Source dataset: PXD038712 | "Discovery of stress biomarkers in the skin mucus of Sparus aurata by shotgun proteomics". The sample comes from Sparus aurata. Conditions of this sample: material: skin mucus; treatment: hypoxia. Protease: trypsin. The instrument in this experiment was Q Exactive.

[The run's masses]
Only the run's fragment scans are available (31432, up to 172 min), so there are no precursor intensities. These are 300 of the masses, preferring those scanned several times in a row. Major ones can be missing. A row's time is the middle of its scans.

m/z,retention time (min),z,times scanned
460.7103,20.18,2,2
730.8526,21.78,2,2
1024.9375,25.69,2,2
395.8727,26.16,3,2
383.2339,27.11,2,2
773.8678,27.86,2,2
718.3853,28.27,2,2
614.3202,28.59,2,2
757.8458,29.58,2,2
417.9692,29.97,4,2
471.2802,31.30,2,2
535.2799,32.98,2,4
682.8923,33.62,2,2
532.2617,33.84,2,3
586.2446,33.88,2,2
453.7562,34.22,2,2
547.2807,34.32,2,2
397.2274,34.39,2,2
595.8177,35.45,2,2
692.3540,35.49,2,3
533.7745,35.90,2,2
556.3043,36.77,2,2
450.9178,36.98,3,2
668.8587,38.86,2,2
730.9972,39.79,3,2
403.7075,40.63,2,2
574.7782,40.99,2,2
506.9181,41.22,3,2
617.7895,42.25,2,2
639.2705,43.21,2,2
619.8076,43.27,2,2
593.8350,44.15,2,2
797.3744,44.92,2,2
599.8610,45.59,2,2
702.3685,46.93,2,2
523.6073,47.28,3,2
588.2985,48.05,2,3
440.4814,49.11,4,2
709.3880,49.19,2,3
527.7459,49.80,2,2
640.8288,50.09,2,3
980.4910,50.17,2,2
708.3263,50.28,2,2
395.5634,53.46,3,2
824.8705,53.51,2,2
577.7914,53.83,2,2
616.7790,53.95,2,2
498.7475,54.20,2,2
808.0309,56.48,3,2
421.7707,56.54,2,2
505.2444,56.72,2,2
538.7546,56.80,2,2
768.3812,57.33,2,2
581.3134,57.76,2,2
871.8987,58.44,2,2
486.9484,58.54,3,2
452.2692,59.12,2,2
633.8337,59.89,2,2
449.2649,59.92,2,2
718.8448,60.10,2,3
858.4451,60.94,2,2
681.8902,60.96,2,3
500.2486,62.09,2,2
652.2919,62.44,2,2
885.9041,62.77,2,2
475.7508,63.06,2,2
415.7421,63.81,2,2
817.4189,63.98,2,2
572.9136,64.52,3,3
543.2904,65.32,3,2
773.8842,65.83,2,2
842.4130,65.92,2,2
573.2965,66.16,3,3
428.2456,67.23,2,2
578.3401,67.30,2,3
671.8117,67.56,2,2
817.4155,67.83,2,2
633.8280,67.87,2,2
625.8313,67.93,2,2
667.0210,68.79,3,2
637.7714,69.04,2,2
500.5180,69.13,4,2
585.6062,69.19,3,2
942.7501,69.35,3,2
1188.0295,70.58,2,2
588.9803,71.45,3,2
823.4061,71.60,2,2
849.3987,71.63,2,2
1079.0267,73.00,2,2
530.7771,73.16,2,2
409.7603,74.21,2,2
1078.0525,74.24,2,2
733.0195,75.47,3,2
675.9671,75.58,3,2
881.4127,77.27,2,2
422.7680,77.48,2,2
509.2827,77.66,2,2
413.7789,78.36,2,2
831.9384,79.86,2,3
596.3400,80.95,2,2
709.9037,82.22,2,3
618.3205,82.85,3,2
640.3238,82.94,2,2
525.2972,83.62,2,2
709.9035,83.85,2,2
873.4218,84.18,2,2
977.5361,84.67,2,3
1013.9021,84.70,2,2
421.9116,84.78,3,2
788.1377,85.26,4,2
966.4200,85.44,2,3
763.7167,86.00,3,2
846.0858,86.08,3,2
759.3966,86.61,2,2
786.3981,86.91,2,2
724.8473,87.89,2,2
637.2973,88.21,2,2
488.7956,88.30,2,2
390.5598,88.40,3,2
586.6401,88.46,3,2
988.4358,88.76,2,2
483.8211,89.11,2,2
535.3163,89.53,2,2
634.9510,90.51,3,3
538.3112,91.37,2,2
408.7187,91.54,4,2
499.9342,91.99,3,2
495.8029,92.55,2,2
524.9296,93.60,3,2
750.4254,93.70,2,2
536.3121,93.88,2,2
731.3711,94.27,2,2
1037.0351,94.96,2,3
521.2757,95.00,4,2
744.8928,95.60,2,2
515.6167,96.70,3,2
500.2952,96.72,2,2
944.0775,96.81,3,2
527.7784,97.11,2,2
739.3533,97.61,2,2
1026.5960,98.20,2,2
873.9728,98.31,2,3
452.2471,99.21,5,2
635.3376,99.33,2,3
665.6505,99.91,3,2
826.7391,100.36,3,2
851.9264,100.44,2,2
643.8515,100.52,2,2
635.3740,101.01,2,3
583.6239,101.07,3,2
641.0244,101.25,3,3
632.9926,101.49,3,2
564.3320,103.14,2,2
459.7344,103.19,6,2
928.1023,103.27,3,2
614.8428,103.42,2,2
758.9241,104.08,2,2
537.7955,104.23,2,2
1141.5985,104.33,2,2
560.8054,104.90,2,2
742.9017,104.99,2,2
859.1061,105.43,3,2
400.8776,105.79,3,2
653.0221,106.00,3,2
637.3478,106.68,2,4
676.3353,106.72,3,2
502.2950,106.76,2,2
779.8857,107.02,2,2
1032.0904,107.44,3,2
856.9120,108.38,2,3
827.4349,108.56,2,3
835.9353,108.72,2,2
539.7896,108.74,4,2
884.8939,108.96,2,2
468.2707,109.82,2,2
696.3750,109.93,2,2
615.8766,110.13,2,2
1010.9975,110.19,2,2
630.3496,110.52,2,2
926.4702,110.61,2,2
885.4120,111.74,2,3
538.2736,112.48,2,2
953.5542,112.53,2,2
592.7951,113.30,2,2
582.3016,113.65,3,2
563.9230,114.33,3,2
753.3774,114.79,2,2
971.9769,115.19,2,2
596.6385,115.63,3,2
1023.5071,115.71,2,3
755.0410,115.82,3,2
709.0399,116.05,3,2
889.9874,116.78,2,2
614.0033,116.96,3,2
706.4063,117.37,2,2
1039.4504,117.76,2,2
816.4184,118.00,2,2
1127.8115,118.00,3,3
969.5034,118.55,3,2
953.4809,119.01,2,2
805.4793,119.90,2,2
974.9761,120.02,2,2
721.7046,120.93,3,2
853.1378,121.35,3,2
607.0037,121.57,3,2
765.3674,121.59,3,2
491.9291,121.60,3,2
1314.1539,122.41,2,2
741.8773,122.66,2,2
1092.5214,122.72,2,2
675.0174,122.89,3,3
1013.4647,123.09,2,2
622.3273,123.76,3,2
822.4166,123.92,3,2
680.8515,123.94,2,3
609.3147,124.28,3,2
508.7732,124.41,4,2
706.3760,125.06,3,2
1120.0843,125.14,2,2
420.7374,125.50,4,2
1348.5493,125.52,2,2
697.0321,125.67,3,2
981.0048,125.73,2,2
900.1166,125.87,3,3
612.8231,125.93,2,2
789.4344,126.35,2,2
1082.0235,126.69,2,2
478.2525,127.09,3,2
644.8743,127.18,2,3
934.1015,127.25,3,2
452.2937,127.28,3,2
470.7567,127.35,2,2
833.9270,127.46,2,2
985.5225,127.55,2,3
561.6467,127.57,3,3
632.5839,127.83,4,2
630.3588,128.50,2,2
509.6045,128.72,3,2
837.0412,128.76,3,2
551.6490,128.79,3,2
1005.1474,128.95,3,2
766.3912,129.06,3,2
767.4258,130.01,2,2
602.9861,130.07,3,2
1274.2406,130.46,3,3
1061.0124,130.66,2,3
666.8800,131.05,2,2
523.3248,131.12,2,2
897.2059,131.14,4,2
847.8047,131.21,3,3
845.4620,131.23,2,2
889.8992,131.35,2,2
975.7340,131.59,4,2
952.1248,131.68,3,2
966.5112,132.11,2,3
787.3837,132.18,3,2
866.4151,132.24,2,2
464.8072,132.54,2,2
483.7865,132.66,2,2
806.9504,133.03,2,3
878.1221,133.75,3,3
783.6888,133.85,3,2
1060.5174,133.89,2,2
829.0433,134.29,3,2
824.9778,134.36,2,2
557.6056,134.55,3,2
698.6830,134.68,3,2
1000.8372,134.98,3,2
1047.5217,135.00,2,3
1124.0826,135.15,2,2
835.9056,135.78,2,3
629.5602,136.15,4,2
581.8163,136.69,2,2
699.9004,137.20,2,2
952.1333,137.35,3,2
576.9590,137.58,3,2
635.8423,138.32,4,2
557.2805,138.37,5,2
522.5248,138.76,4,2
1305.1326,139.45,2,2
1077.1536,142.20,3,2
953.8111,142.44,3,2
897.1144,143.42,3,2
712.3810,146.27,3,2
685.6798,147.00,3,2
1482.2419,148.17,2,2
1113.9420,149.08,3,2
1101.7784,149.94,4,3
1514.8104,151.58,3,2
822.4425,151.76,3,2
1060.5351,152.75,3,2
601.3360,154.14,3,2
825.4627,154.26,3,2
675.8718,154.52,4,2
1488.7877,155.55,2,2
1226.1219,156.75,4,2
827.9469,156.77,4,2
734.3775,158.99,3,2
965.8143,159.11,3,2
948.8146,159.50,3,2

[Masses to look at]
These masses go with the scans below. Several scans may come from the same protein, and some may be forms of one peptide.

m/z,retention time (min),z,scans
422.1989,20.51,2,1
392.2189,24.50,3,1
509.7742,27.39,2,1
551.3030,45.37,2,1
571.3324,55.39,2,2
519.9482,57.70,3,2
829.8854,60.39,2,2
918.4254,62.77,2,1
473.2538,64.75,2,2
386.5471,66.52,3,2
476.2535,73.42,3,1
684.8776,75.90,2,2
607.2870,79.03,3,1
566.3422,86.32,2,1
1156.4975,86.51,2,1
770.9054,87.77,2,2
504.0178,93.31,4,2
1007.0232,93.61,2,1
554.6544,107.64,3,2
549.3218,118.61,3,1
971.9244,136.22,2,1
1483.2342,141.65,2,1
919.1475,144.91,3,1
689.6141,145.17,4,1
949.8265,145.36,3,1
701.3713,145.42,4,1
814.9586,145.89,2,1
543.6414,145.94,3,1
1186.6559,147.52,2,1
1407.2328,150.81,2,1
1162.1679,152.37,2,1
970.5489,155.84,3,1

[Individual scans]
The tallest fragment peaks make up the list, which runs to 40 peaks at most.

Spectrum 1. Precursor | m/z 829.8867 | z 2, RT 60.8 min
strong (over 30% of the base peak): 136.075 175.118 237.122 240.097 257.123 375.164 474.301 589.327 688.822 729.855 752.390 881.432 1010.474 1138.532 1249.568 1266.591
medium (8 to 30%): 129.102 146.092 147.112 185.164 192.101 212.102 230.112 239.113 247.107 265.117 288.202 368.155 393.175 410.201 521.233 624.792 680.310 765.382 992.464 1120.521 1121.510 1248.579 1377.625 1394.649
Call: YTQQQEEYDSVLR, 99%
Protein: Desmoplakin b (LOC115591463, A0A671W225)
Fragment annotation: 1010.474 = y8, 1138.532 = y9, 474.301 = y4, 136.075 = imm. Y, 881.432 = y7, 752.390 = y6, 1266.591 = y10, 589.327 = y5, 175.118 = y1, 688.822 = y11-H2O++, 257.123 = internal-QQ, 1249.568 = y10-NH3, 237.122 = a2, 375.164 = b3-H2O, 1121.510 = y9-NH3, 247.107 = b2-H2O, 288.202 = y2, 265.117 = b2, 230.112 = internal-TQ, 1394.649 = y11, 1120.521 = y9-H2O, 1377.625 = y11-NH3, 624.792 = y10-H2O++, 393.175 = b3, 1248.579 = y10-H2O, 212.102 = internal-TQ-H2O, 521.233 = b4, 992.464 = y8-H2O

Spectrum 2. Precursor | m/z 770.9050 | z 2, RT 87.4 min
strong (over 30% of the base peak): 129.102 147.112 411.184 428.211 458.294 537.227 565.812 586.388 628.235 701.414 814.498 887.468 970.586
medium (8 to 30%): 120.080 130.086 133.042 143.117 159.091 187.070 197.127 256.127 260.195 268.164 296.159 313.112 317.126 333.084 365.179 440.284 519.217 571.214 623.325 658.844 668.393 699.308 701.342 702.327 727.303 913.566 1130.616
Call: (pyro)-QLADC(cam)GVLDKPTLK, 99%
Protein: Desmoplakin b (LOC115591463, A0A671W225)
Fragment annotation: 458.294 = y4, 814.498 = y7, 411.184 = b4, 586.388 = y5, 970.586 = y9, 129.102 = y1-H2O, 147.112 = y1, 701.414 = y6, 565.812 = y10++, 628.235 = b6, 130.086 = y1-NH3, 296.159 = b3, 133.042 = imm. C(cam), 317.126 = internal-C(cam)GV, 260.195 = y2, 727.303 = b7, 571.214 = b5, 623.325 = y11++, 913.566 = y8, 440.284 = y4-H2O, 187.070 = internal-AD, 197.127 = a2, 333.084 = internal-DC(cam)G, 1130.616 = y10, 658.844 = y12++, 268.164 = a3, 699.308 = a7

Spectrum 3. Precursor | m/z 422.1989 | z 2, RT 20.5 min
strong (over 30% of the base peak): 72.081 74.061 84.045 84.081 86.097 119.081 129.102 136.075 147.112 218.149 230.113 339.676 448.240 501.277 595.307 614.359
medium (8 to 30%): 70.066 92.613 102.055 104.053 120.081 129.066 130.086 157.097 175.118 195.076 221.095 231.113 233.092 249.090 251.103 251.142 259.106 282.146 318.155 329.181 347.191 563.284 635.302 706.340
Call: M(ox)TFTEAK, 99%
Protein: Desmoplakin b (LOC115591463, A0A671W225)
Fragment annotation: 218.149 = y2, 74.061 = imm. T, 129.102 = y1-H2O, 84.045 = imm. E-H2O, 84.081 = imm. K-NH3, 147.112 = y1, 448.240 = y4, 595.307 = y5, 339.676 = y6-H2O++, 120.081 = imm. F, 130.086 = y1-NH3, 221.095 = a2, 347.191 = y3, 249.090 = b2, 329.181 = y3-H2O, 102.055 = imm. E, 104.053 = imm. M

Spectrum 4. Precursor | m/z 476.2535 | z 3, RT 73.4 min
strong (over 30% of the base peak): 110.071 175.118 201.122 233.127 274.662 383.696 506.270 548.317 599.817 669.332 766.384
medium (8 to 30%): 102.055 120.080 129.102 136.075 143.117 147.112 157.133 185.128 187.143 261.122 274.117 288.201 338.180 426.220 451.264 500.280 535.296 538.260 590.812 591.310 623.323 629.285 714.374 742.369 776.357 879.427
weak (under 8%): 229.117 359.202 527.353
Call: DIEDRLHPYLR, 99%
Protein: Desmoplakin b (LOC115591463, A0A671W225)
Fragment annotation: 201.122 = a2, 599.817 = y9++, 548.317 = y4, 110.071 = imm. H, 233.127 = internal-PY-CO, 274.662 = y4++, 175.118 = y1, 451.264 = y3, 261.122 = internal-PY, 535.296 = y8++, 629.285 = b5, 742.369 = b6, 136.075 = imm. Y, 879.427 = b7, 102.055 = imm. E, 591.310 = y9-NH3++, 590.812 = y9-H2O++, 288.201 = y2, 714.374 = a6, 229.117 = b2

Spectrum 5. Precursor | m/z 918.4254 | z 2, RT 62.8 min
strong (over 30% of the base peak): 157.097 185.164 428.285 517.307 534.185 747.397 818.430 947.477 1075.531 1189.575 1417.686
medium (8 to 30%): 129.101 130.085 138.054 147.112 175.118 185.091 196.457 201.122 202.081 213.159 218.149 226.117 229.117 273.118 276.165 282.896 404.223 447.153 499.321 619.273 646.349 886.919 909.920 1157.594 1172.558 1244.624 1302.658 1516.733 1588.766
Call: SPSM(ox)DLNQEATELQTR, 99%
Protein: Desmoplakin b (LOC115591463, A0A671W225)
Fragment annotation: 1189.575 = y10, 947.477 = y8, 818.430 = y7, 1075.531 = y9, 747.397 = y6, 517.307 = y4, 1417.686 = y12, 157.097 = a2, 534.185 = b5, 404.223 = y3, 175.118 = y1, 646.349 = y5, 276.165 = y2, 185.091 = b2, 1302.658 = y11, 201.122 = internal-DL-CO, 447.153 = internal-PSM(ox)D, 1172.558 = y10-NH3, 229.117 = internal-DL

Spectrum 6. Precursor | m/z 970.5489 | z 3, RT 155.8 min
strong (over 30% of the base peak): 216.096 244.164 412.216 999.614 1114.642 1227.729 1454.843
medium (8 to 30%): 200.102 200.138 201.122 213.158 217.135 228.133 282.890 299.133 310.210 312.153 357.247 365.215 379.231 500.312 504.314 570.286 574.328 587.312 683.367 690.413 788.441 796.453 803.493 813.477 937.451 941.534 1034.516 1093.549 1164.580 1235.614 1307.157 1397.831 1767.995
Call: NTTLR(cit)LLQAQESVGGILDPVLSVFLPK, 99%
Protein: Desmoplakin b (LOC115591463, A0A671W225)
Fragment annotation: 999.614 = y9, 1114.642 = y10, 1227.729 = y11, 244.164 = y2, 216.096 = b2, 412.216 = b4-H2O, 1454.843 = y14, 690.413 = y6, 228.133 = internal-GGI, 683.367 = b6-NH3, 587.312 = b5, 201.122 = internal-LS, 310.210 = internal-PVL, 504.314 = y4, 796.453 = b7-NH3, 357.247 = y3, 299.133 = b3-H2O, 500.312 = y9++, 312.153 = internal-DPV, 200.102 = internal-QA, 213.158 = internal-VL, 813.477 = b7, 803.493 = y7, 570.286 = b5-NH3, 1397.831 = y13, 941.534 = b8

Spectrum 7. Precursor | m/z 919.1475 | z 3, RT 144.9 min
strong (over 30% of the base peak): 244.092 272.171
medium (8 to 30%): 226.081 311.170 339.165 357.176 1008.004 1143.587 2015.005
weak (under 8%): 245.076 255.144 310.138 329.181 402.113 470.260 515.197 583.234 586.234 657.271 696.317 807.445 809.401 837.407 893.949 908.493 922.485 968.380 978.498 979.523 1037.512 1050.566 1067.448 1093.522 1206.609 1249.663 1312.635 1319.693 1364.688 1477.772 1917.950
Call: ENLLPPDSADLLLDAQAATGHIIDPR, 90%
Protein: Desmoplakin b (LOC115591463, A0A671W225)
Fragment annotation: 272.171 = y2, 244.092 = b2, 357.176 = b3, 1143.587 = y22++, 339.165 = b3-H2O, 226.081 = b2-H2O, 583.234 = internal-PPDSAD, 1249.663 = y12, 1364.688 = y13, 1477.772 = y14, 979.523 = y9, 1050.566 = y10, 908.493 = y8, 329.181 = a3, 470.260 = b4, 255.144 = y2-NH3, 807.445 = y7, 310.138 = internal-PPD

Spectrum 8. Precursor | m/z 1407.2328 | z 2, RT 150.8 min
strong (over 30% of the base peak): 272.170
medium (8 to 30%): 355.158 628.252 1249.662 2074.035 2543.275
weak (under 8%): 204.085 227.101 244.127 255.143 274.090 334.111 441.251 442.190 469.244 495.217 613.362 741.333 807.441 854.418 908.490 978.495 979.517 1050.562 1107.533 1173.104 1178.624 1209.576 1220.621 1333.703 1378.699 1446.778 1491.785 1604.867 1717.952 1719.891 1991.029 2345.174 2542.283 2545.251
Call: (pyro)-QMLLPEQSADLLLEAQAATGHIIDPR, 99%
Protein: Desmoplakin b (LOC115591463, A0A671W225)
Fragment annotation: 272.170 = y2, 628.252 = internal-PEQSAD, 2543.275 = b24 isotope, 355.158 = internal-PEQ, 1249.662 = y12, 2542.283 = b24, 1378.699 = y13, 1491.785 = y14, 1173.104 = y22++, 908.490 = y8, 1604.867 = y15, 227.101 = internal-PE, 979.517 = y9, 807.441 = y7, 442.190 = internal-PEQS, 469.244 = b4, 255.143 = y2-NH3, 1991.029 = y19, 613.362 = y5, 1050.562 = y10, 1178.624 = y11, 1209.576 = b11, 244.127 = internal-AAT, 2345.174 = y22, 1717.952 = y16, 441.251 = a4

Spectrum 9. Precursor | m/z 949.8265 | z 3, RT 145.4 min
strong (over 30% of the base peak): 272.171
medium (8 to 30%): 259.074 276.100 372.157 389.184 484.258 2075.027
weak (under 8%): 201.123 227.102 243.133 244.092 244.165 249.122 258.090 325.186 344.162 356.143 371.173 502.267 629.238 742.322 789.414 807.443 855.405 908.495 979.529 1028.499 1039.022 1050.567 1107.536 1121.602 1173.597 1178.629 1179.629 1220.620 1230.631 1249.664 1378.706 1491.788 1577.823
Call: QM(ox)LLPEESADLLLEAQAATGHIIDPR, 90%
Protein: Desmoplakin b (LOC115591463, A0A671W225)
Fragment annotation: 272.171 = y2, 372.157 = b3-NH3, 259.074 = b2-NH3, 389.184 = b3, 276.100 = b2, 484.258 = b4-H2O, 629.238 = internal-PEESAD, 1173.597 = y22++, 1378.706 = y13, 227.102 = internal-PE, 1249.664 = y12, 371.173 = b3-H2O, 502.267 = b4, 1050.567 = y10, 979.529 = y9, 1491.788 = y14, 1179.629 = y11 isotope, 356.143 = internal-PEE, 1178.629 = y11, 325.186 = b3-CH4SO, 807.443 = y7, 243.133 = internal-LE, 258.090 = b2-H2O, 908.495 = y8

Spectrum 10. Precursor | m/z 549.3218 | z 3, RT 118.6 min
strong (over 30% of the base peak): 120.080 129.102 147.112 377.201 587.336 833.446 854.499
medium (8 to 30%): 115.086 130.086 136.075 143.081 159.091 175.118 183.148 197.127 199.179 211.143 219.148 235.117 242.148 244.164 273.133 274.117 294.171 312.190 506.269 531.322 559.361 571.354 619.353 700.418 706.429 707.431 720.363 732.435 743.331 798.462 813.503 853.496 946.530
Call: VDPHTGLLLLPITEK, 90%
Protein: Desmoplakin b (LOC115591463, A0A671W225)
Fragment annotation: 587.336 = y5, 377.201 = y3, 147.112 = y1, 833.446 = b8, 129.102 = y1-H2O, 700.418 = y6, 294.171 = y5++, 720.363 = b7, 946.530 = b9, 619.353 = internal-PHTGLL, 130.086 = y1-NH3, 506.269 = internal-PHTGL, 813.503 = y7, 312.190 = internal-PIT

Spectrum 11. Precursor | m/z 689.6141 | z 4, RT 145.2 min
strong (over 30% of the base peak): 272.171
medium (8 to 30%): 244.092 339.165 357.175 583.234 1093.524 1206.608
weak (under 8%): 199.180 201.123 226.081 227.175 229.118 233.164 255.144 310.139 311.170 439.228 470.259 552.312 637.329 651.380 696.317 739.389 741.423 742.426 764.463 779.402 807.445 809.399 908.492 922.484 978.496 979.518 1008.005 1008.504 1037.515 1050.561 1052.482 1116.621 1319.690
The same neutral mass as scan 7, in a different charge state and at about the same time. Recurring here: that scan's b2, b3, b4, y2, y7, y8 and y10.
Call: ENLLPPDSADLLLDAQAATGHIIDPR, 90%
Protein: Desmoplakin b (LOC115591463, A0A671W225)
Fragment annotation: 272.171 = y2, 583.234 = internal-PPDSAD, 357.175 = b3, 244.092 = b2, 339.165 = b3-H2O, 199.180 = internal-LL-CO, 226.081 = b2-H2O, 310.139 = internal-PPD, 470.259 = b4, 229.118 = internal-DL, 201.123 = internal-DL-CO, 227.175 = internal-LL, 1050.561 = y10, 807.445 = y7, 908.492 = y8, 255.144 = y2-NH3, 1052.482 = b10, 739.389 = y14++

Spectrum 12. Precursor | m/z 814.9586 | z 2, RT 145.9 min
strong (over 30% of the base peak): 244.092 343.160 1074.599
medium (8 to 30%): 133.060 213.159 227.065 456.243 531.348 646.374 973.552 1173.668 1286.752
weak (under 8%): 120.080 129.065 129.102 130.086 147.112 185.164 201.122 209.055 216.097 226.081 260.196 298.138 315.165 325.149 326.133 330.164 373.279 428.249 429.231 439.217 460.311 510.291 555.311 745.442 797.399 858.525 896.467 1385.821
Call: DQVLVTDLVDASLLK, 99%
Protein: Desmoplakin b (LOC115591463, A0A671W225)
Fragment annotation: 244.092 = b2, 343.160 = b3, 1074.599 = y10, 1173.668 = y11, 1286.752 = y12, 456.243 = b4, 973.552 = y9, 531.348 = y5, 227.065 = b2-NH3, 646.374 = y6, 213.159 = internal-VL, 460.311 = y4, 858.525 = y8, 745.442 = y7, 1385.821 = y13, 185.164 = internal-VL-CO, 226.081 = b2-H2O, 216.097 = a2, 147.112 = y1, 129.102 = y1-H2O, 326.133 = b3-NH3, 555.311 = b5, 429.231 = internal-LVTD, 373.279 = y3, 260.196 = y2, 315.165 = a3, 201.122 = internal-VT, 325.149 = b3-H2O, 439.217 = b4-NH3, 130.086 = y1-NH3, 428.249 = a4, 330.164 = internal-TDL

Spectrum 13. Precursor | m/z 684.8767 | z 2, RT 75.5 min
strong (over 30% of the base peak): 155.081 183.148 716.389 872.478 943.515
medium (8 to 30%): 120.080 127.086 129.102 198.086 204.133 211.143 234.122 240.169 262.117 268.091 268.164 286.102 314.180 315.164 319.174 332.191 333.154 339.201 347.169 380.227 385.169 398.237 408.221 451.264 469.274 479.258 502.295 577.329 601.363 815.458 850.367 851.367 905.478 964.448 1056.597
Call: GTGPIAGVDVGLQGK, 99%
Protein: Desmoplakin b (LOC115591463, A0A671W225)
Fragment annotation: 872.478 = y9, 943.515 = y10, 183.148 = internal-PI-CO, 155.081 = internal-GP, 716.389 = y7, 601.363 = y6, 502.295 = y5, 332.191 = y3, 204.133 = y2, 479.258 = b6-H2O, 268.164 = internal-GPI, 129.102 = y1-H2O, 315.164 = y3-NH3, 211.143 = internal-PI, 815.458 = y8, 408.221 = b5-H2O, 577.329 = y12++, 127.086 = internal-GP-CO, 398.237 = internal-VGLQ, 1056.597 = y11, 339.201 = internal-GPIA, 198.086 = b3-H2O, 314.180 = y3-H2O

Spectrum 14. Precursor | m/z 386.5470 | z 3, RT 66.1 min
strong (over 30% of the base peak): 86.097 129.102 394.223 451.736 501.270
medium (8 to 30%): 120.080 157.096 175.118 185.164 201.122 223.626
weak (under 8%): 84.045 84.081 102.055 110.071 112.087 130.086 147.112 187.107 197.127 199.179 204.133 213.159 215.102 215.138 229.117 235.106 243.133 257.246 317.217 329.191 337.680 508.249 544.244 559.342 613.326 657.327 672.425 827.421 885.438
Call: GVVDILDRDR, 99%
Protein: Desmoplakin b (LOC115591463, A0A671W225)
Fragment annotation: 129.102 = a2, 86.097 = imm. L/I, 501.270 = y8++, 394.223 = y6++, 451.736 = y7++, 175.118 = y1, 223.626 = y3++, 157.096 = b2, 201.122 = internal-DI-CO, 657.327 = y5-NH3, 544.244 = y4-NH3, 215.102 = internal-VD, 112.087 = imm. R-NH3, 337.680 = y5++, 187.107 = internal-VD-CO, 885.438 = y7-NH3, 229.117 = internal-DI

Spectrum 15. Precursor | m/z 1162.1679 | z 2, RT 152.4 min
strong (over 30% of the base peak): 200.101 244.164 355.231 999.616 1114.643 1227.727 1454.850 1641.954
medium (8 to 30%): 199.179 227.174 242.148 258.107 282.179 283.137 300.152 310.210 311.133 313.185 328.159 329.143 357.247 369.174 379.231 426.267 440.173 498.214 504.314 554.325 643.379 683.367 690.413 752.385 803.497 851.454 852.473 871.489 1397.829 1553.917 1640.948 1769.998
Against scan 6, this peptide measures about 586.30 Da lighter. Shared peaks include that scan's y4, y6, y7, y9, y10, y11, y13 and y14. Shifted by that mass: scan 6's b7 to 227.174 (b2 here), b8 to 355.231 (b3 here).
Call: LLQAQESVGGILDPVLSVFLPK, 99%
Protein: Desmoplakin b (LOC115591463, A0A671W225)
Fragment annotation: 1454.850 = y14, 999.616 = y9, 244.164 = y2, 1227.727 = y11, 355.231 = b3, 1641.954 = y16 isotope, 1114.643 = y10, 200.101 = internal-QA, 357.247 = y3, 1640.948 = y16, 690.413 = y6, 1397.829 = y13, 242.148 = internal-LQ, 504.314 = y4, 426.267 = b4, 683.367 = b6, 1553.917 = y15, 1769.998 = y17, 199.179 = a2, 328.159 = internal-QAQ, 310.210 = internal-PVL, 258.107 = internal-QE, 311.133 = internal-AQE-H2O, 227.174 = b2, 851.454 = b8-H2O, 554.325 = b5, 803.497 = y7, 313.185 = internal-LQA, 329.143 = internal-AQE, 643.379 = internal-PVLSVF, 752.385 = b7-H2O

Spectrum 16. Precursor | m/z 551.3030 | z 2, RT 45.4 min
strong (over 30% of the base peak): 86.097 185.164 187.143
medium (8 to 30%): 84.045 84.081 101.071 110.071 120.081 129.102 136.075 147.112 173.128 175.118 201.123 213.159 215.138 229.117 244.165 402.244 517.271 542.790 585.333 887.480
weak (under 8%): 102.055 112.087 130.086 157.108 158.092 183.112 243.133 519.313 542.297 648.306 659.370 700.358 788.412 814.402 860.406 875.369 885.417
Call: RSLLDDNLR, 99%
Protein: Desmoplakin b (LOC115591463, A0A671W225)
Fragment annotation: 86.097 = imm. L/I, 175.118 = y1, 542.790 = precursor-NH3++, 402.244 = y3, 517.271 = y4, 585.333 = b5, 700.358 = b6, 814.402 = b7, 112.087 = imm. R-NH3, 158.092 = y1-NH3, 542.297 = precursor-H2O++, 157.108 = y1-H2O

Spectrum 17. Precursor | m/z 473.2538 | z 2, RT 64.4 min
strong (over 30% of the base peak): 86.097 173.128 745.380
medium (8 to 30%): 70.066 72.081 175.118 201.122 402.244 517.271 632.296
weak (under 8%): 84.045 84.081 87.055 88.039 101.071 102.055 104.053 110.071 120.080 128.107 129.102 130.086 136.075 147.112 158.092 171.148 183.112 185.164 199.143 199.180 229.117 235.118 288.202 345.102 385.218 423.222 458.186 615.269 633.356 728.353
Compared with scan 16, this peptide measures about 156.10 Da lighter. The peaks in common include scan 16's y1, y3 and y4.
Call: SLLDDNLR, 99%
Protein: Desmoplakin b (LOC115591463, A0A671W225)
Fragment annotation: 173.128 = a2, 86.097 = imm. L/I, 745.380 = y6, 201.122 = b2, 632.296 = y5, 517.271 = y4, 402.244 = y3, 175.118 = y1, 87.055 = imm. N, 229.117 = internal-LD, 288.202 = y2, 458.186 = internal-LDDN, 345.102 = internal-DDN, 183.112 = b2-H2O, 728.353 = y6-NH3, 615.269 = y5-NH3, 158.092 = y1-NH3, 385.218 = y3-NH3, 88.039 = imm. D

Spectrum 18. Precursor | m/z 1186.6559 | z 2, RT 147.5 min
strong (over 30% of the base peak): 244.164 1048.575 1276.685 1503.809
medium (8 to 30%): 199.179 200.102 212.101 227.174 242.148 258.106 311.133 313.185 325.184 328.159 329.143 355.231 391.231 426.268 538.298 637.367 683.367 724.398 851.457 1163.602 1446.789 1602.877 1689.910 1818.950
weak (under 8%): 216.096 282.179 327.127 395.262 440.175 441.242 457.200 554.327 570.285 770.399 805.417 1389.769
Call: LLQAQESVGGILDPNLSVFFPK, 90%
Protein: Desmoplakin b (LOC115591463, A0A671W225)
Fragment annotation: 1048.575 = y9, 1503.809 = y14, 244.164 = y2, 1276.685 = y11, 355.231 = b3, 538.298 = y4, 391.231 = y3, 1163.602 = y10, 724.398 = y6, 200.102 = internal-QA, 1446.789 = y13, 1689.910 = y16, 426.268 = b4, 328.159 = internal-QAQ, 242.148 = internal-LQ, 199.179 = a2, 1602.877 = y15, 227.174 = b2, 311.133 = internal-AQE-H2O, 851.457 = b8-H2O, 683.367 = b6, 258.106 = internal-QE, 1818.950 = y17, 325.184 = internal-PNL, 637.367 = y5, 313.185 = internal-LQA, 212.101 = internal-PN, 329.143 = internal-AQE, 554.327 = b5, 770.399 = b7, 457.200 = internal-QAQE, 327.127 = internal-DPN, 441.242 = internal-LQAQ, 1389.769 = y12

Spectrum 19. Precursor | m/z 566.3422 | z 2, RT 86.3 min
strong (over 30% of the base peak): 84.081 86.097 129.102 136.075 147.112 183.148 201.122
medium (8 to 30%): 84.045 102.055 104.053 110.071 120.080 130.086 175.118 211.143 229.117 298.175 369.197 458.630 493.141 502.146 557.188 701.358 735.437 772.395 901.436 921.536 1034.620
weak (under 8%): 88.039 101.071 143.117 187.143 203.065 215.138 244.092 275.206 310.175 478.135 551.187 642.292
Call: PLSVFEALKK, 50%; else PLSVFEAIKK, 50%
Protein: Desmoplakin b (LOC115591463, A0A671W225)
Fragment annotation, assuming the first: 86.097 = imm. L/I, 183.148 = a2, 84.081 = imm. K-NH3, 129.102 = y1-H2O, 147.112 = y1, 120.080 = imm. F, 921.536 = y8, 211.143 = b2, 130.086 = y1-NH3, 102.055 = imm. E, 84.045 = imm. E-H2O, 298.175 = b3, 735.437 = y6, 1034.620 = y9, 275.206 = y2

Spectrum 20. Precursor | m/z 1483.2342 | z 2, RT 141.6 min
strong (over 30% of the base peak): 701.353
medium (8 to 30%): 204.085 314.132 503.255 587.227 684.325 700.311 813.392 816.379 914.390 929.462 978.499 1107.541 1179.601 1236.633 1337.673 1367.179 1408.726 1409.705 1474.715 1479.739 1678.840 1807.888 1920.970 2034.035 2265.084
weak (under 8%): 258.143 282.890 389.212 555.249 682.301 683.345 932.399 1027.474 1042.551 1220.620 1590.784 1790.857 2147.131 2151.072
Call: TMPTDSADLLLEAQAATGHIIDPTNNQK, 99%
Protein: Desmoplakin b (LOC115591463, A0A671W225)
Fragment annotation: 701.353 = y6, 587.227 = internal-PTDSAD, 816.379 = y7, 1807.888 = y17, 2265.084 = b22, 1920.970 = y18, 1678.840 = y16, 1479.739 = y14, 2034.035 = y19, 314.132 = internal-PTD, 1337.673 = y12, 1367.179 = y26++, 1236.633 = y11, 503.255 = y4, 1408.726 = y13, 684.325 = y6-NH3, 914.390 = b9-H2O, 929.462 = y8, 1179.601 = y10, 1474.715 = precursor-NH3++, 1590.784 = y15-NH3, 932.399 = b9, 1042.551 = y9, 1027.474 = b10-H2O, 1790.857 = y17-NH3, 258.143 = y2-NH3, 555.249 = internal-PTNNQ, 389.212 = y3, 2147.131 = y20, 683.345 = y6-H2O

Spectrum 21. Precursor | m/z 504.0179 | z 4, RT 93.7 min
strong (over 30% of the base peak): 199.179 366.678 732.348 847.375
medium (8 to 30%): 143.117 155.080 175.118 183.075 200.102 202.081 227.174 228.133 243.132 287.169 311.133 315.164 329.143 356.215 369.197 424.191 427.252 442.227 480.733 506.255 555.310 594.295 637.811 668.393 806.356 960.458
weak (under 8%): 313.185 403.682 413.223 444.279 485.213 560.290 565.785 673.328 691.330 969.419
Call: LLEAQIASGGIIDPEHGHR, 99%
Protein: Desmoplakin b (LOC115591463, A0A671W225)
Fragment annotation: 732.348 = y6, 366.678 = y6++, 199.179 = a2, 847.375 = y7, 555.310 = b5, 506.255 = y4, 960.458 = y8, 227.174 = b2, 480.733 = y8++, 175.118 = y1, 315.164 = internal-SGGI, 637.811 = y12++, 424.191 = y7++, 311.133 = internal-EAQ-H2O, 369.197 = y3, 329.143 = internal-EAQ, 202.081 = internal-SGG, 442.227 = internal-LEAQ, 594.295 = y11++, 668.393 = b6, 427.252 = b4, 200.102 = internal-AQ, 356.215 = b3, 243.132 = internal-LE, 228.133 = internal-GGI, 565.785 = y10++, 673.328 = y13++, 313.185 = internal-AQI

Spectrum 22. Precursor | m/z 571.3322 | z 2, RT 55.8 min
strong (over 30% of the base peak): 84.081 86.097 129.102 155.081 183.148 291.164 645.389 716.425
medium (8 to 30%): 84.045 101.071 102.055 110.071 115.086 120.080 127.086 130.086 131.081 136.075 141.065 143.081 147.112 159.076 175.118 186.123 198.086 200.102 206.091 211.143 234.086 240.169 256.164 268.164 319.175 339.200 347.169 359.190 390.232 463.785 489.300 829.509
Call: GTGPIAGVVVGSK, 99%
Protein: Desmoplakin b (LOC115591463, A0A671W225)
Fragment annotation: 716.425 = y8, 86.097 = imm. L/I, 645.389 = y7, 155.081 = internal-GP, 183.148 = internal-PI-CO, 129.102 = y1-H2O, 291.164 = y3, 84.081 = imm. K-NH3, 147.112 = y1, 390.232 = y4, 463.785 = y10++, 127.086 = internal-GP-CO, 829.509 = y9, 268.164 = internal-GPI, 211.143 = internal-PI, 489.300 = y5, 198.086 = b3-H2O, 130.086 = y1-NH3, 141.065 = b2-H2O, 131.081 = a2, 159.076 = b2, 256.164 = internal-GVV, 339.200 = internal-GPIA

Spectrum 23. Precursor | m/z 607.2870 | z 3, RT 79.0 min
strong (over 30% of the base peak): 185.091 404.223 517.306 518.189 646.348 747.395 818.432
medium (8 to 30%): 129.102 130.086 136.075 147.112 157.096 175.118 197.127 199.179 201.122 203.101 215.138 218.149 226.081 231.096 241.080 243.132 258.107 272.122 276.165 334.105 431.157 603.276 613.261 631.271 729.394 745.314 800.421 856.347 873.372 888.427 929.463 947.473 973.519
Relative to scan 5, the neutral mass is about 16.00 Da lighter. The peaks in common include scan 5's y1, y2, y3, y4, y5, y6, y7 and y8. Moved by the same mass: scan 5's b5 to 518.189.
Call: SPSMDLNQEATELQTR, 99%
Protein: Desmoplakin b (LOC115591463, A0A671W225)
Fragment annotation: 747.395 = y6, 818.432 = y7, 517.306 = y4, 646.348 = y5, 518.189 = b5, 404.223 = y3, 185.091 = b2, 175.118 = y1, 631.271 = b6, 947.473 = y8, 157.096 = a2, 800.421 = y7-H2O, 873.372 = b8, 745.314 = b7, 243.132 = internal-EL, 276.165 = y2, 431.157 = internal-PSMD, 929.463 = y8-H2O, 272.122 = b3, 613.261 = b6-H2O, 215.138 = internal-EL-CO, 603.276 = a6, 231.096 = internal-TE, 856.347 = b8-NH3, 203.101 = internal-TE-CO, 334.105 = internal-SMD, 258.107 = internal-QE

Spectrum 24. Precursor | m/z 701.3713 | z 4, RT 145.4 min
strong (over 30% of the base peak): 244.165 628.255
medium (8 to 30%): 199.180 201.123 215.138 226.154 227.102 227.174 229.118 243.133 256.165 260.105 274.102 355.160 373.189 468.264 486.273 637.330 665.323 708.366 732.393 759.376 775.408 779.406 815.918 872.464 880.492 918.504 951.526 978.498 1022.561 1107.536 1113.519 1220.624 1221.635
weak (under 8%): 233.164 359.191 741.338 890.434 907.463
Call: QMLLPEQSADLLLEAQAATGHIIDPK, 90%
Protein: Desmoplakin b (LOC115591463, A0A671W225)
Fragment annotation: 244.165 = y2, 628.255 = internal-PEQSAD, 373.189 = b3, 486.273 = b4, 201.123 = internal-DL-CO, 355.160 = internal-PEQ, 1022.561 = y10, 199.180 = internal-LL-CO, 468.264 = b4-H2O, 226.154 = y2-H2O, 229.118 = internal-DL, 227.102 = internal-PE, 243.133 = internal-LE, 951.526 = y9, 1113.519 = b10, 227.174 = internal-LL, 260.105 = b2, 880.492 = y8, 274.102 = internal-SAD, 732.393 = y14++, 215.138 = internal-LE-CO, 359.191 = y3

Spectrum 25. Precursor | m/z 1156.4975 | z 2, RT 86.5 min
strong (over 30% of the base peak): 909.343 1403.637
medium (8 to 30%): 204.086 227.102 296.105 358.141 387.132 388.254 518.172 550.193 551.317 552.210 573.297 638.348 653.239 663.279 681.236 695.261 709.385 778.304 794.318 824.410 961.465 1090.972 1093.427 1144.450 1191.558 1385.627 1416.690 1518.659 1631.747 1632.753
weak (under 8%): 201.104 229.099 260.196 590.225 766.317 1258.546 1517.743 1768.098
Call: MPEC(cam)YLDPDTEHDASYGALK, 99%
Protein: Desmoplakin b (LOC115591463, A0A671W225)
Fragment annotation: 1403.637 = y13, 909.343 = b7, 1518.659 = y14, 778.304 = internal-PEC(cam)YLD, 358.141 = b3, 387.132 = internal-PEC(cam), 1191.558 = y11, 709.385 = y7, 1632.753 = y15 isotope, 550.193 = internal-PEC(cam)Y, 653.239 = a5, 518.172 = b4, 961.465 = y9, 824.410 = y8, 1385.627 = y13-H2O, 388.254 = y4, 227.102 = internal-PE, 638.348 = y6, 681.236 = b5, 1631.747 = y15, 794.318 = b6, 1090.972 = y19++, 552.210 = internal-C(cam)YLD, 663.279 = internal-PEC(cam)YL, 551.317 = y5, 695.261 = internal-PDTEHD, 229.099 = b2, 260.196 = y2, 201.104 = a2

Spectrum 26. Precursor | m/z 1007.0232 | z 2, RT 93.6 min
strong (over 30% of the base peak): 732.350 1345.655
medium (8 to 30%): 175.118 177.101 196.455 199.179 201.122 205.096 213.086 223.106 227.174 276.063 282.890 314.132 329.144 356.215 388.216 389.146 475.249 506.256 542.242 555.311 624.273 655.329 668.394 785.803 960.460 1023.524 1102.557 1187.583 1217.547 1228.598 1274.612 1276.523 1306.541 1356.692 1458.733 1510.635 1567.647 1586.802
Same neutral mass as scan 21, in a different charge state and at about the same time. The peaks in common include scan 21's b2, b3, b5, b6, y1, y4, y6 and y8.
Call: LLEAQIASGGIIDPEHGHR, 90%
Protein: Desmoplakin b (LOC115591463, A0A671W225)
Fragment annotation: 732.350 = y6, 1345.655 = y13, 1274.612 = y12, 175.118 = y1, 1187.583 = y11, 329.144 = internal-EAQ, 227.174 = b2, 1458.733 = y14, 356.215 = b3, 555.311 = b5, 960.460 = y8, 213.086 = internal-DP, 1586.802 = y15, 199.179 = a2, 668.394 = b6, 506.256 = y4

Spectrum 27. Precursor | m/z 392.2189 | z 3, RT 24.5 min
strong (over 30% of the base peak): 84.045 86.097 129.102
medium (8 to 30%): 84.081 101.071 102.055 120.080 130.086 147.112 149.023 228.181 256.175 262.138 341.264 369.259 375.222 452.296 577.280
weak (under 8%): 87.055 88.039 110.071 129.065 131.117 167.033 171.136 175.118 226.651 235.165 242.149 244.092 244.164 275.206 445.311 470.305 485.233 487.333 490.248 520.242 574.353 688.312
Call: RVITQSDLDK, 99%
Protein: Desmoplakin b (LOC115591463, A0A671W225)
Fragment annotation: 86.097 = imm. L/I, 84.045 = imm. Q-NH3, 129.102 = y1-H2O, 256.175 = b2, 369.259 = b3, 84.081 = imm. K-NH3, 147.112 = y1, 101.071 = imm. Q, 262.138 = y2, 120.080 = b2-NH3++, 452.296 = b4-H2O, 577.280 = y5, 341.264 = a3, 130.086 = y1-NH3, 228.181 = a2, 375.222 = y3, 688.312 = y6-NH3, 470.305 = b4, 490.248 = y4, 226.651 = b4-H2O++, 88.039 = imm. D

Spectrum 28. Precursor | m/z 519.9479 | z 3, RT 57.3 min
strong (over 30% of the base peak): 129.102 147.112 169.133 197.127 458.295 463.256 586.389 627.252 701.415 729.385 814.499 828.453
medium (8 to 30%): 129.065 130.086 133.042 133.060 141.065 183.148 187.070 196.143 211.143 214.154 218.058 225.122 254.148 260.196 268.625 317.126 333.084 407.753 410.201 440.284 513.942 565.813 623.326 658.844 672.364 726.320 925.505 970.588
Relative to scan 2, this peptide measures about 17.03 Da heavier. Shared peaks include scan 2's y4, y5, y6, y7, y9, y10++, y11++ and y12++.
Call: QLADC(cam)GVLDKPTLK, 99%
Protein: Desmoplakin b (LOC115591463, A0A671W225)
Fragment annotation: 814.499 = y7, 458.295 = y4, 129.102 = y1-H2O, 701.415 = y6, 627.252 = b6-H2O, 586.389 = y5, 147.112 = y1, 214.154 = a2, 565.813 = y10++, 623.326 = y11++, 130.086 = y1-NH3, 726.320 = b7-H2O, 317.126 = internal-C(cam)GV, 970.588 = y9, 133.042 = imm. C(cam), 658.844 = y12++, 440.284 = y4-H2O, 407.753 = y7++, 333.084 = internal-DC(cam)G, 513.942 = precursor-H2O+++, 410.201 = b4-H2O, 260.196 = y2, 187.070 = internal-AD, 218.058 = internal-C(cam)G, 225.122 = b2-NH3
Probably co-isolated: IPVGPETLGR [z=2] - 211.143 = b2, 672.364 = y6, 729.385 = y7, 828.453 = y8, 925.505 = y9

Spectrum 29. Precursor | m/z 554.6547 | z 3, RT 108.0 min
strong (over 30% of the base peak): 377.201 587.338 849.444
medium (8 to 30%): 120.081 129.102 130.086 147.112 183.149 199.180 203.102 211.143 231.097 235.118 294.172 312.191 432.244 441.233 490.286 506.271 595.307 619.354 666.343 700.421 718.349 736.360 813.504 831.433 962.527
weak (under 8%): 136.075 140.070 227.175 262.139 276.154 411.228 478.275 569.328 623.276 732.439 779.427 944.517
Call: TEPHTGLLLLPITEK, 99%
Protein: Desmoplakin b (LOC115591463, A0A671W225)
Fragment annotation: 587.338 = y5, 849.444 = b8, 377.201 = y3, 962.527 = b9, 294.172 = y5++, 203.102 = a2, 736.360 = b7, 235.118 = internal-PH, 700.421 = y6, 199.180 = internal-LL-CO, 147.112 = y1, 183.149 = internal-LP-CO, 231.097 = b2, 211.143 = internal-LP, 129.102 = y1-H2O, 813.504 = y7, 506.271 = internal-PHTGL, 312.191 = internal-PIT, 490.286 = y4, 619.354 = internal-PHTGLL, 441.233 = internal-PITE, 831.433 = b8-H2O, 130.086 = y1-NH3, 718.349 = b7-H2O, 227.175 = internal-LL, 276.154 = y2, 944.517 = b9-H2O, 569.328 = y5-H2O, 623.276 = b6

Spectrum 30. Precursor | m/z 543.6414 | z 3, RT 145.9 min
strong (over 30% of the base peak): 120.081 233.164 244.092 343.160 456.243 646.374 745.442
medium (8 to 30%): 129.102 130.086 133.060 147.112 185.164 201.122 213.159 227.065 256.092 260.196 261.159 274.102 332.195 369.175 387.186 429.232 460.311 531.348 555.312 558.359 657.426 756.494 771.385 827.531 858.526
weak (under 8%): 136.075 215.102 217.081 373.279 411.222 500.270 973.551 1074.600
Same neutral mass as scan 12, at another charge and at about the same time. Shared peaks include scan 12's y3, y4, y5, y6, y7, y8, y9 and y10.
Call: DQVLVTDLVDASLLK, 99%
Protein: Desmoplakin b (LOC115591463, A0A671W225)
Fragment annotation: 646.374 = y6, 244.092 = b2, 343.160 = b3, 745.442 = y7, 456.243 = b4, 531.348 = y5, 260.196 = y2, 555.312 = b5, 185.164 = internal-VL-CO, 147.112 = y1, 213.159 = internal-VL, 129.102 = y1-H2O, 201.122 = internal-VT, 387.186 = internal-DASL, 274.102 = internal-DAS, 460.311 = y4, 130.086 = y1-NH3, 256.092 = internal-DAS-H2O, 227.065 = b2-NH3, 429.232 = internal-LVTD, 771.385 = b7, 858.526 = y8, 217.081 = internal-TD, 1074.600 = y10, 373.279 = y3, 973.551 = y9, 215.102 = internal-VD
Probably co-isolated: FLAVVVAALGK [z=2] - 261.159 = b2, 332.195 = b3, 558.359 = y6, 657.426 = y7, 756.494 = y8, 827.531 = y9

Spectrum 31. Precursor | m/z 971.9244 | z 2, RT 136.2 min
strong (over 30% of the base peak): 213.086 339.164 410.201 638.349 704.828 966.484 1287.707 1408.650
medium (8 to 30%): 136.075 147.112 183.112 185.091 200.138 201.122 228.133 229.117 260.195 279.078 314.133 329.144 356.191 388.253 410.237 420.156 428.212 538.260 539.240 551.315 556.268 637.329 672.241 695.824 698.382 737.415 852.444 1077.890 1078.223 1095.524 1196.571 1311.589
Call: C(pyrocam)YLDPDTENDVSYGALK, 70%; else anything else, 30%
Protein: Desmoplakin b (LOC115591463, A0A671W225), if the peptide is right
Fragment annotation: 704.828 = y13++, 1408.650 = y13, 638.349 = y6, 213.086 = internal-DP, 966.484 = y9, 1196.571 = y11, 229.117 = internal-LD, 147.112 = y1, 329.144 = internal-NDV, 420.156 = b3, 737.415 = y7, 185.091 = internal-DP-CO, 1095.524 = y10, 388.253 = y4, 136.075 = imm. Y, 314.133 = internal-PDT, 1311.589 = y12, 551.315 = y5, 201.122 = internal-LD-CO, 695.824 = y13-H2O++, 279.078 = a2, 672.241 = internal-PDTEND, 852.444 = y8, 260.195 = y2

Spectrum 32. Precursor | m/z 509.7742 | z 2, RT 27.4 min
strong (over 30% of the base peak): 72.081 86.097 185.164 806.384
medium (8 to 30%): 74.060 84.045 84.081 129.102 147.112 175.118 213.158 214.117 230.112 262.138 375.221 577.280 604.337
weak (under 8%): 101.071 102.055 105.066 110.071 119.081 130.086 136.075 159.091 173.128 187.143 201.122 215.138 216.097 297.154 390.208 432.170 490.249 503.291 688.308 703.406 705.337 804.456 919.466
Relative to scan 27, the neutral mass is about 156.10 Da lighter. The peaks in common include scan 27's y1, y2, y3, y4 and y5. Shifted by that mass: scan 27's b3 to 213.158 (b2 here).
Call: VITQSDLDK, 99%
Protein: Desmoplakin b (LOC115591463, A0A671W225)
Fragment annotation: 86.097 = imm. L/I, 185.164 = a2, 72.081 = imm. V, 806.384 = y7, 84.081 = imm. K-NH3, 129.102 = y1-H2O, 213.158 = b2, 577.280 = y5, 230.112 = internal-TQ, 147.112 = y1, 375.221 = y3, 74.060 = imm. T, 84.045 = imm. Q-NH3, 262.138 = y2, 130.086 = y1-NH3, 216.097 = internal-QS, 705.337 = y6, 101.071 = imm. Q, 187.143 = internal-IT-CO, 215.138 = internal-IT, 688.308 = y6-NH3, 919.466 = y8, 432.170 = internal-TQSD, 490.249 = y4
Probably co-isolated: VNTVTITNR [z=2] - 175.118 = y1, 214.117 = b2, 390.208 = y3, 503.291 = y4, 604.337 = y5, 703.406 = y6, 804.456 = y7

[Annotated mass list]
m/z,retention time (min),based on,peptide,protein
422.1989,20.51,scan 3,M(ox)TFTEAK,Desmoplakin b (A0A671W225)
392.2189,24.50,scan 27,RVITQSDLDK,Desmoplakin b (A0A671W225)
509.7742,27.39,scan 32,VITQSDLDK,Desmoplakin b (A0A671W225)
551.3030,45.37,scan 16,RSLLDDNLR,Desmoplakin b (A0A671W225)
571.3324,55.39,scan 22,GTGPIAGVVVGSK,Desmoplakin b (A0A671W225)
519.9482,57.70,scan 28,QLADC(cam)GVLDKPTLK,Desmoplakin b (A0A671W225)
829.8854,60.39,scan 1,YTQQQEEYDSVLR,Desmoplakin b (A0A671W225)
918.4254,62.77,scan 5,SPSM(ox)DLNQEATELQTR,Desmoplakin b (A0A671W225)
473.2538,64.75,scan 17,SLLDDNLR,Desmoplakin b (A0A671W225)
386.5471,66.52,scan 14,GVVDILDRDR,Desmoplakin b (A0A671W225)
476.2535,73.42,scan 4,DIEDRLHPYLR,Desmoplakin b (A0A671W225)
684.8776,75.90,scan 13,GTGPIAGVDVGLQGK,Desmoplakin b (A0A671W225)
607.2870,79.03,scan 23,SPSMDLNQEATELQTR,Desmoplakin b (A0A671W225)
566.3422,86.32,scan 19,PLSVFEALKK (I or L uncertain),Desmoplakin b (A0A671W225)
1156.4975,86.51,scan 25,MPEC(cam)YLDPDTEHDASYGALK,Desmoplakin b (A0A671W225)
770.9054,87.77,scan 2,(pyro)-QLADC(cam)GVLDKPTLK,Desmoplakin b (A0A671W225)
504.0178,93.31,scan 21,LLEAQIASGGIIDPEHGHR,Desmoplakin b (A0A671W225)
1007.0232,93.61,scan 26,LLEAQIASGGIIDPEHGHR,Desmoplakin b (A0A671W225)
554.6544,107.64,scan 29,TEPHTGLLLLPITEK,Desmoplakin b (A0A671W225)
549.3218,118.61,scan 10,VDPHTGLLLLPITEK,Desmoplakin b (A0A671W225)
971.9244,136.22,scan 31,C(pyrocam)YLDPDTENDVSYGALK (uncertain),"Desmoplakin b (A0A671W225), if the peptide is right"
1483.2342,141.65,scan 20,TMPTDSADLLLEAQAATGHIIDPTNNQK,Desmoplakin b (A0A671W225)
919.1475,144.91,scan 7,ENLLPPDSADLLLDAQAATGHIIDPR,Desmoplakin b (A0A671W225)
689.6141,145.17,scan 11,ENLLPPDSADLLLDAQAATGHIIDPR,Desmoplakin b (A0A671W225)
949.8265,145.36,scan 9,QM(ox)LLPEESADLLLEAQAATGHIIDPR,Desmoplakin b (A0A671W225)
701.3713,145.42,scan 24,QMLLPEQSADLLLEAQAATGHIIDPK,Desmoplakin b (A0A671W225)
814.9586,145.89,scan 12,DQVLVTDLVDASLLK,Desmoplakin b (A0A671W225)
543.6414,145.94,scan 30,DQVLVTDLVDASLLK,Desmoplakin b (A0A671W225)
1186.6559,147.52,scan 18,LLQAQESVGGILDPNLSVFFPK,Desmoplakin b (A0A671W225)
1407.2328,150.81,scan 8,(pyro)-QMLLPEQSADLLLEAQAATGHIIDPR,Desmoplakin b (A0A671W225)
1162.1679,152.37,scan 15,LLQAQESVGGILDPVLSVFLPK,Desmoplakin b (A0A671W225)
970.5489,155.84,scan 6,NTTLR(cit)LLQAQESVGGILDPVLSVFLPK,Desmoplakin b (A0A671W225)

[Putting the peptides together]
- Scans 1, 2, 3, 4, 5, 6, 7, 8, 9, 10, 11, 12, 13, 14, 15, 16, 17, 18, 19, 20, 21, 22, 23, 24, 25, 26, 27, 28, 29, 30 and 32: 26 peptides of Desmoplakin b (LOC115591463, A0A671W225). These scans cover residues 1082-1097, 1227-1239, 1519-1525, 1527-1552, 1609-1635, 1679-1693, 1712-1725, 1837-1846, 1990-2002, 2013-2038, 2052-2061, 2165-2179, 2499-2524, 2744-2771, 2962-2976, 3315-3336, 3356-3375, 3471-3496, 3585-3593, 3889-3903, 3919-3929, 4041-4059 and 4210-4219 of its 4676 residues. Scan 31 may belong here too.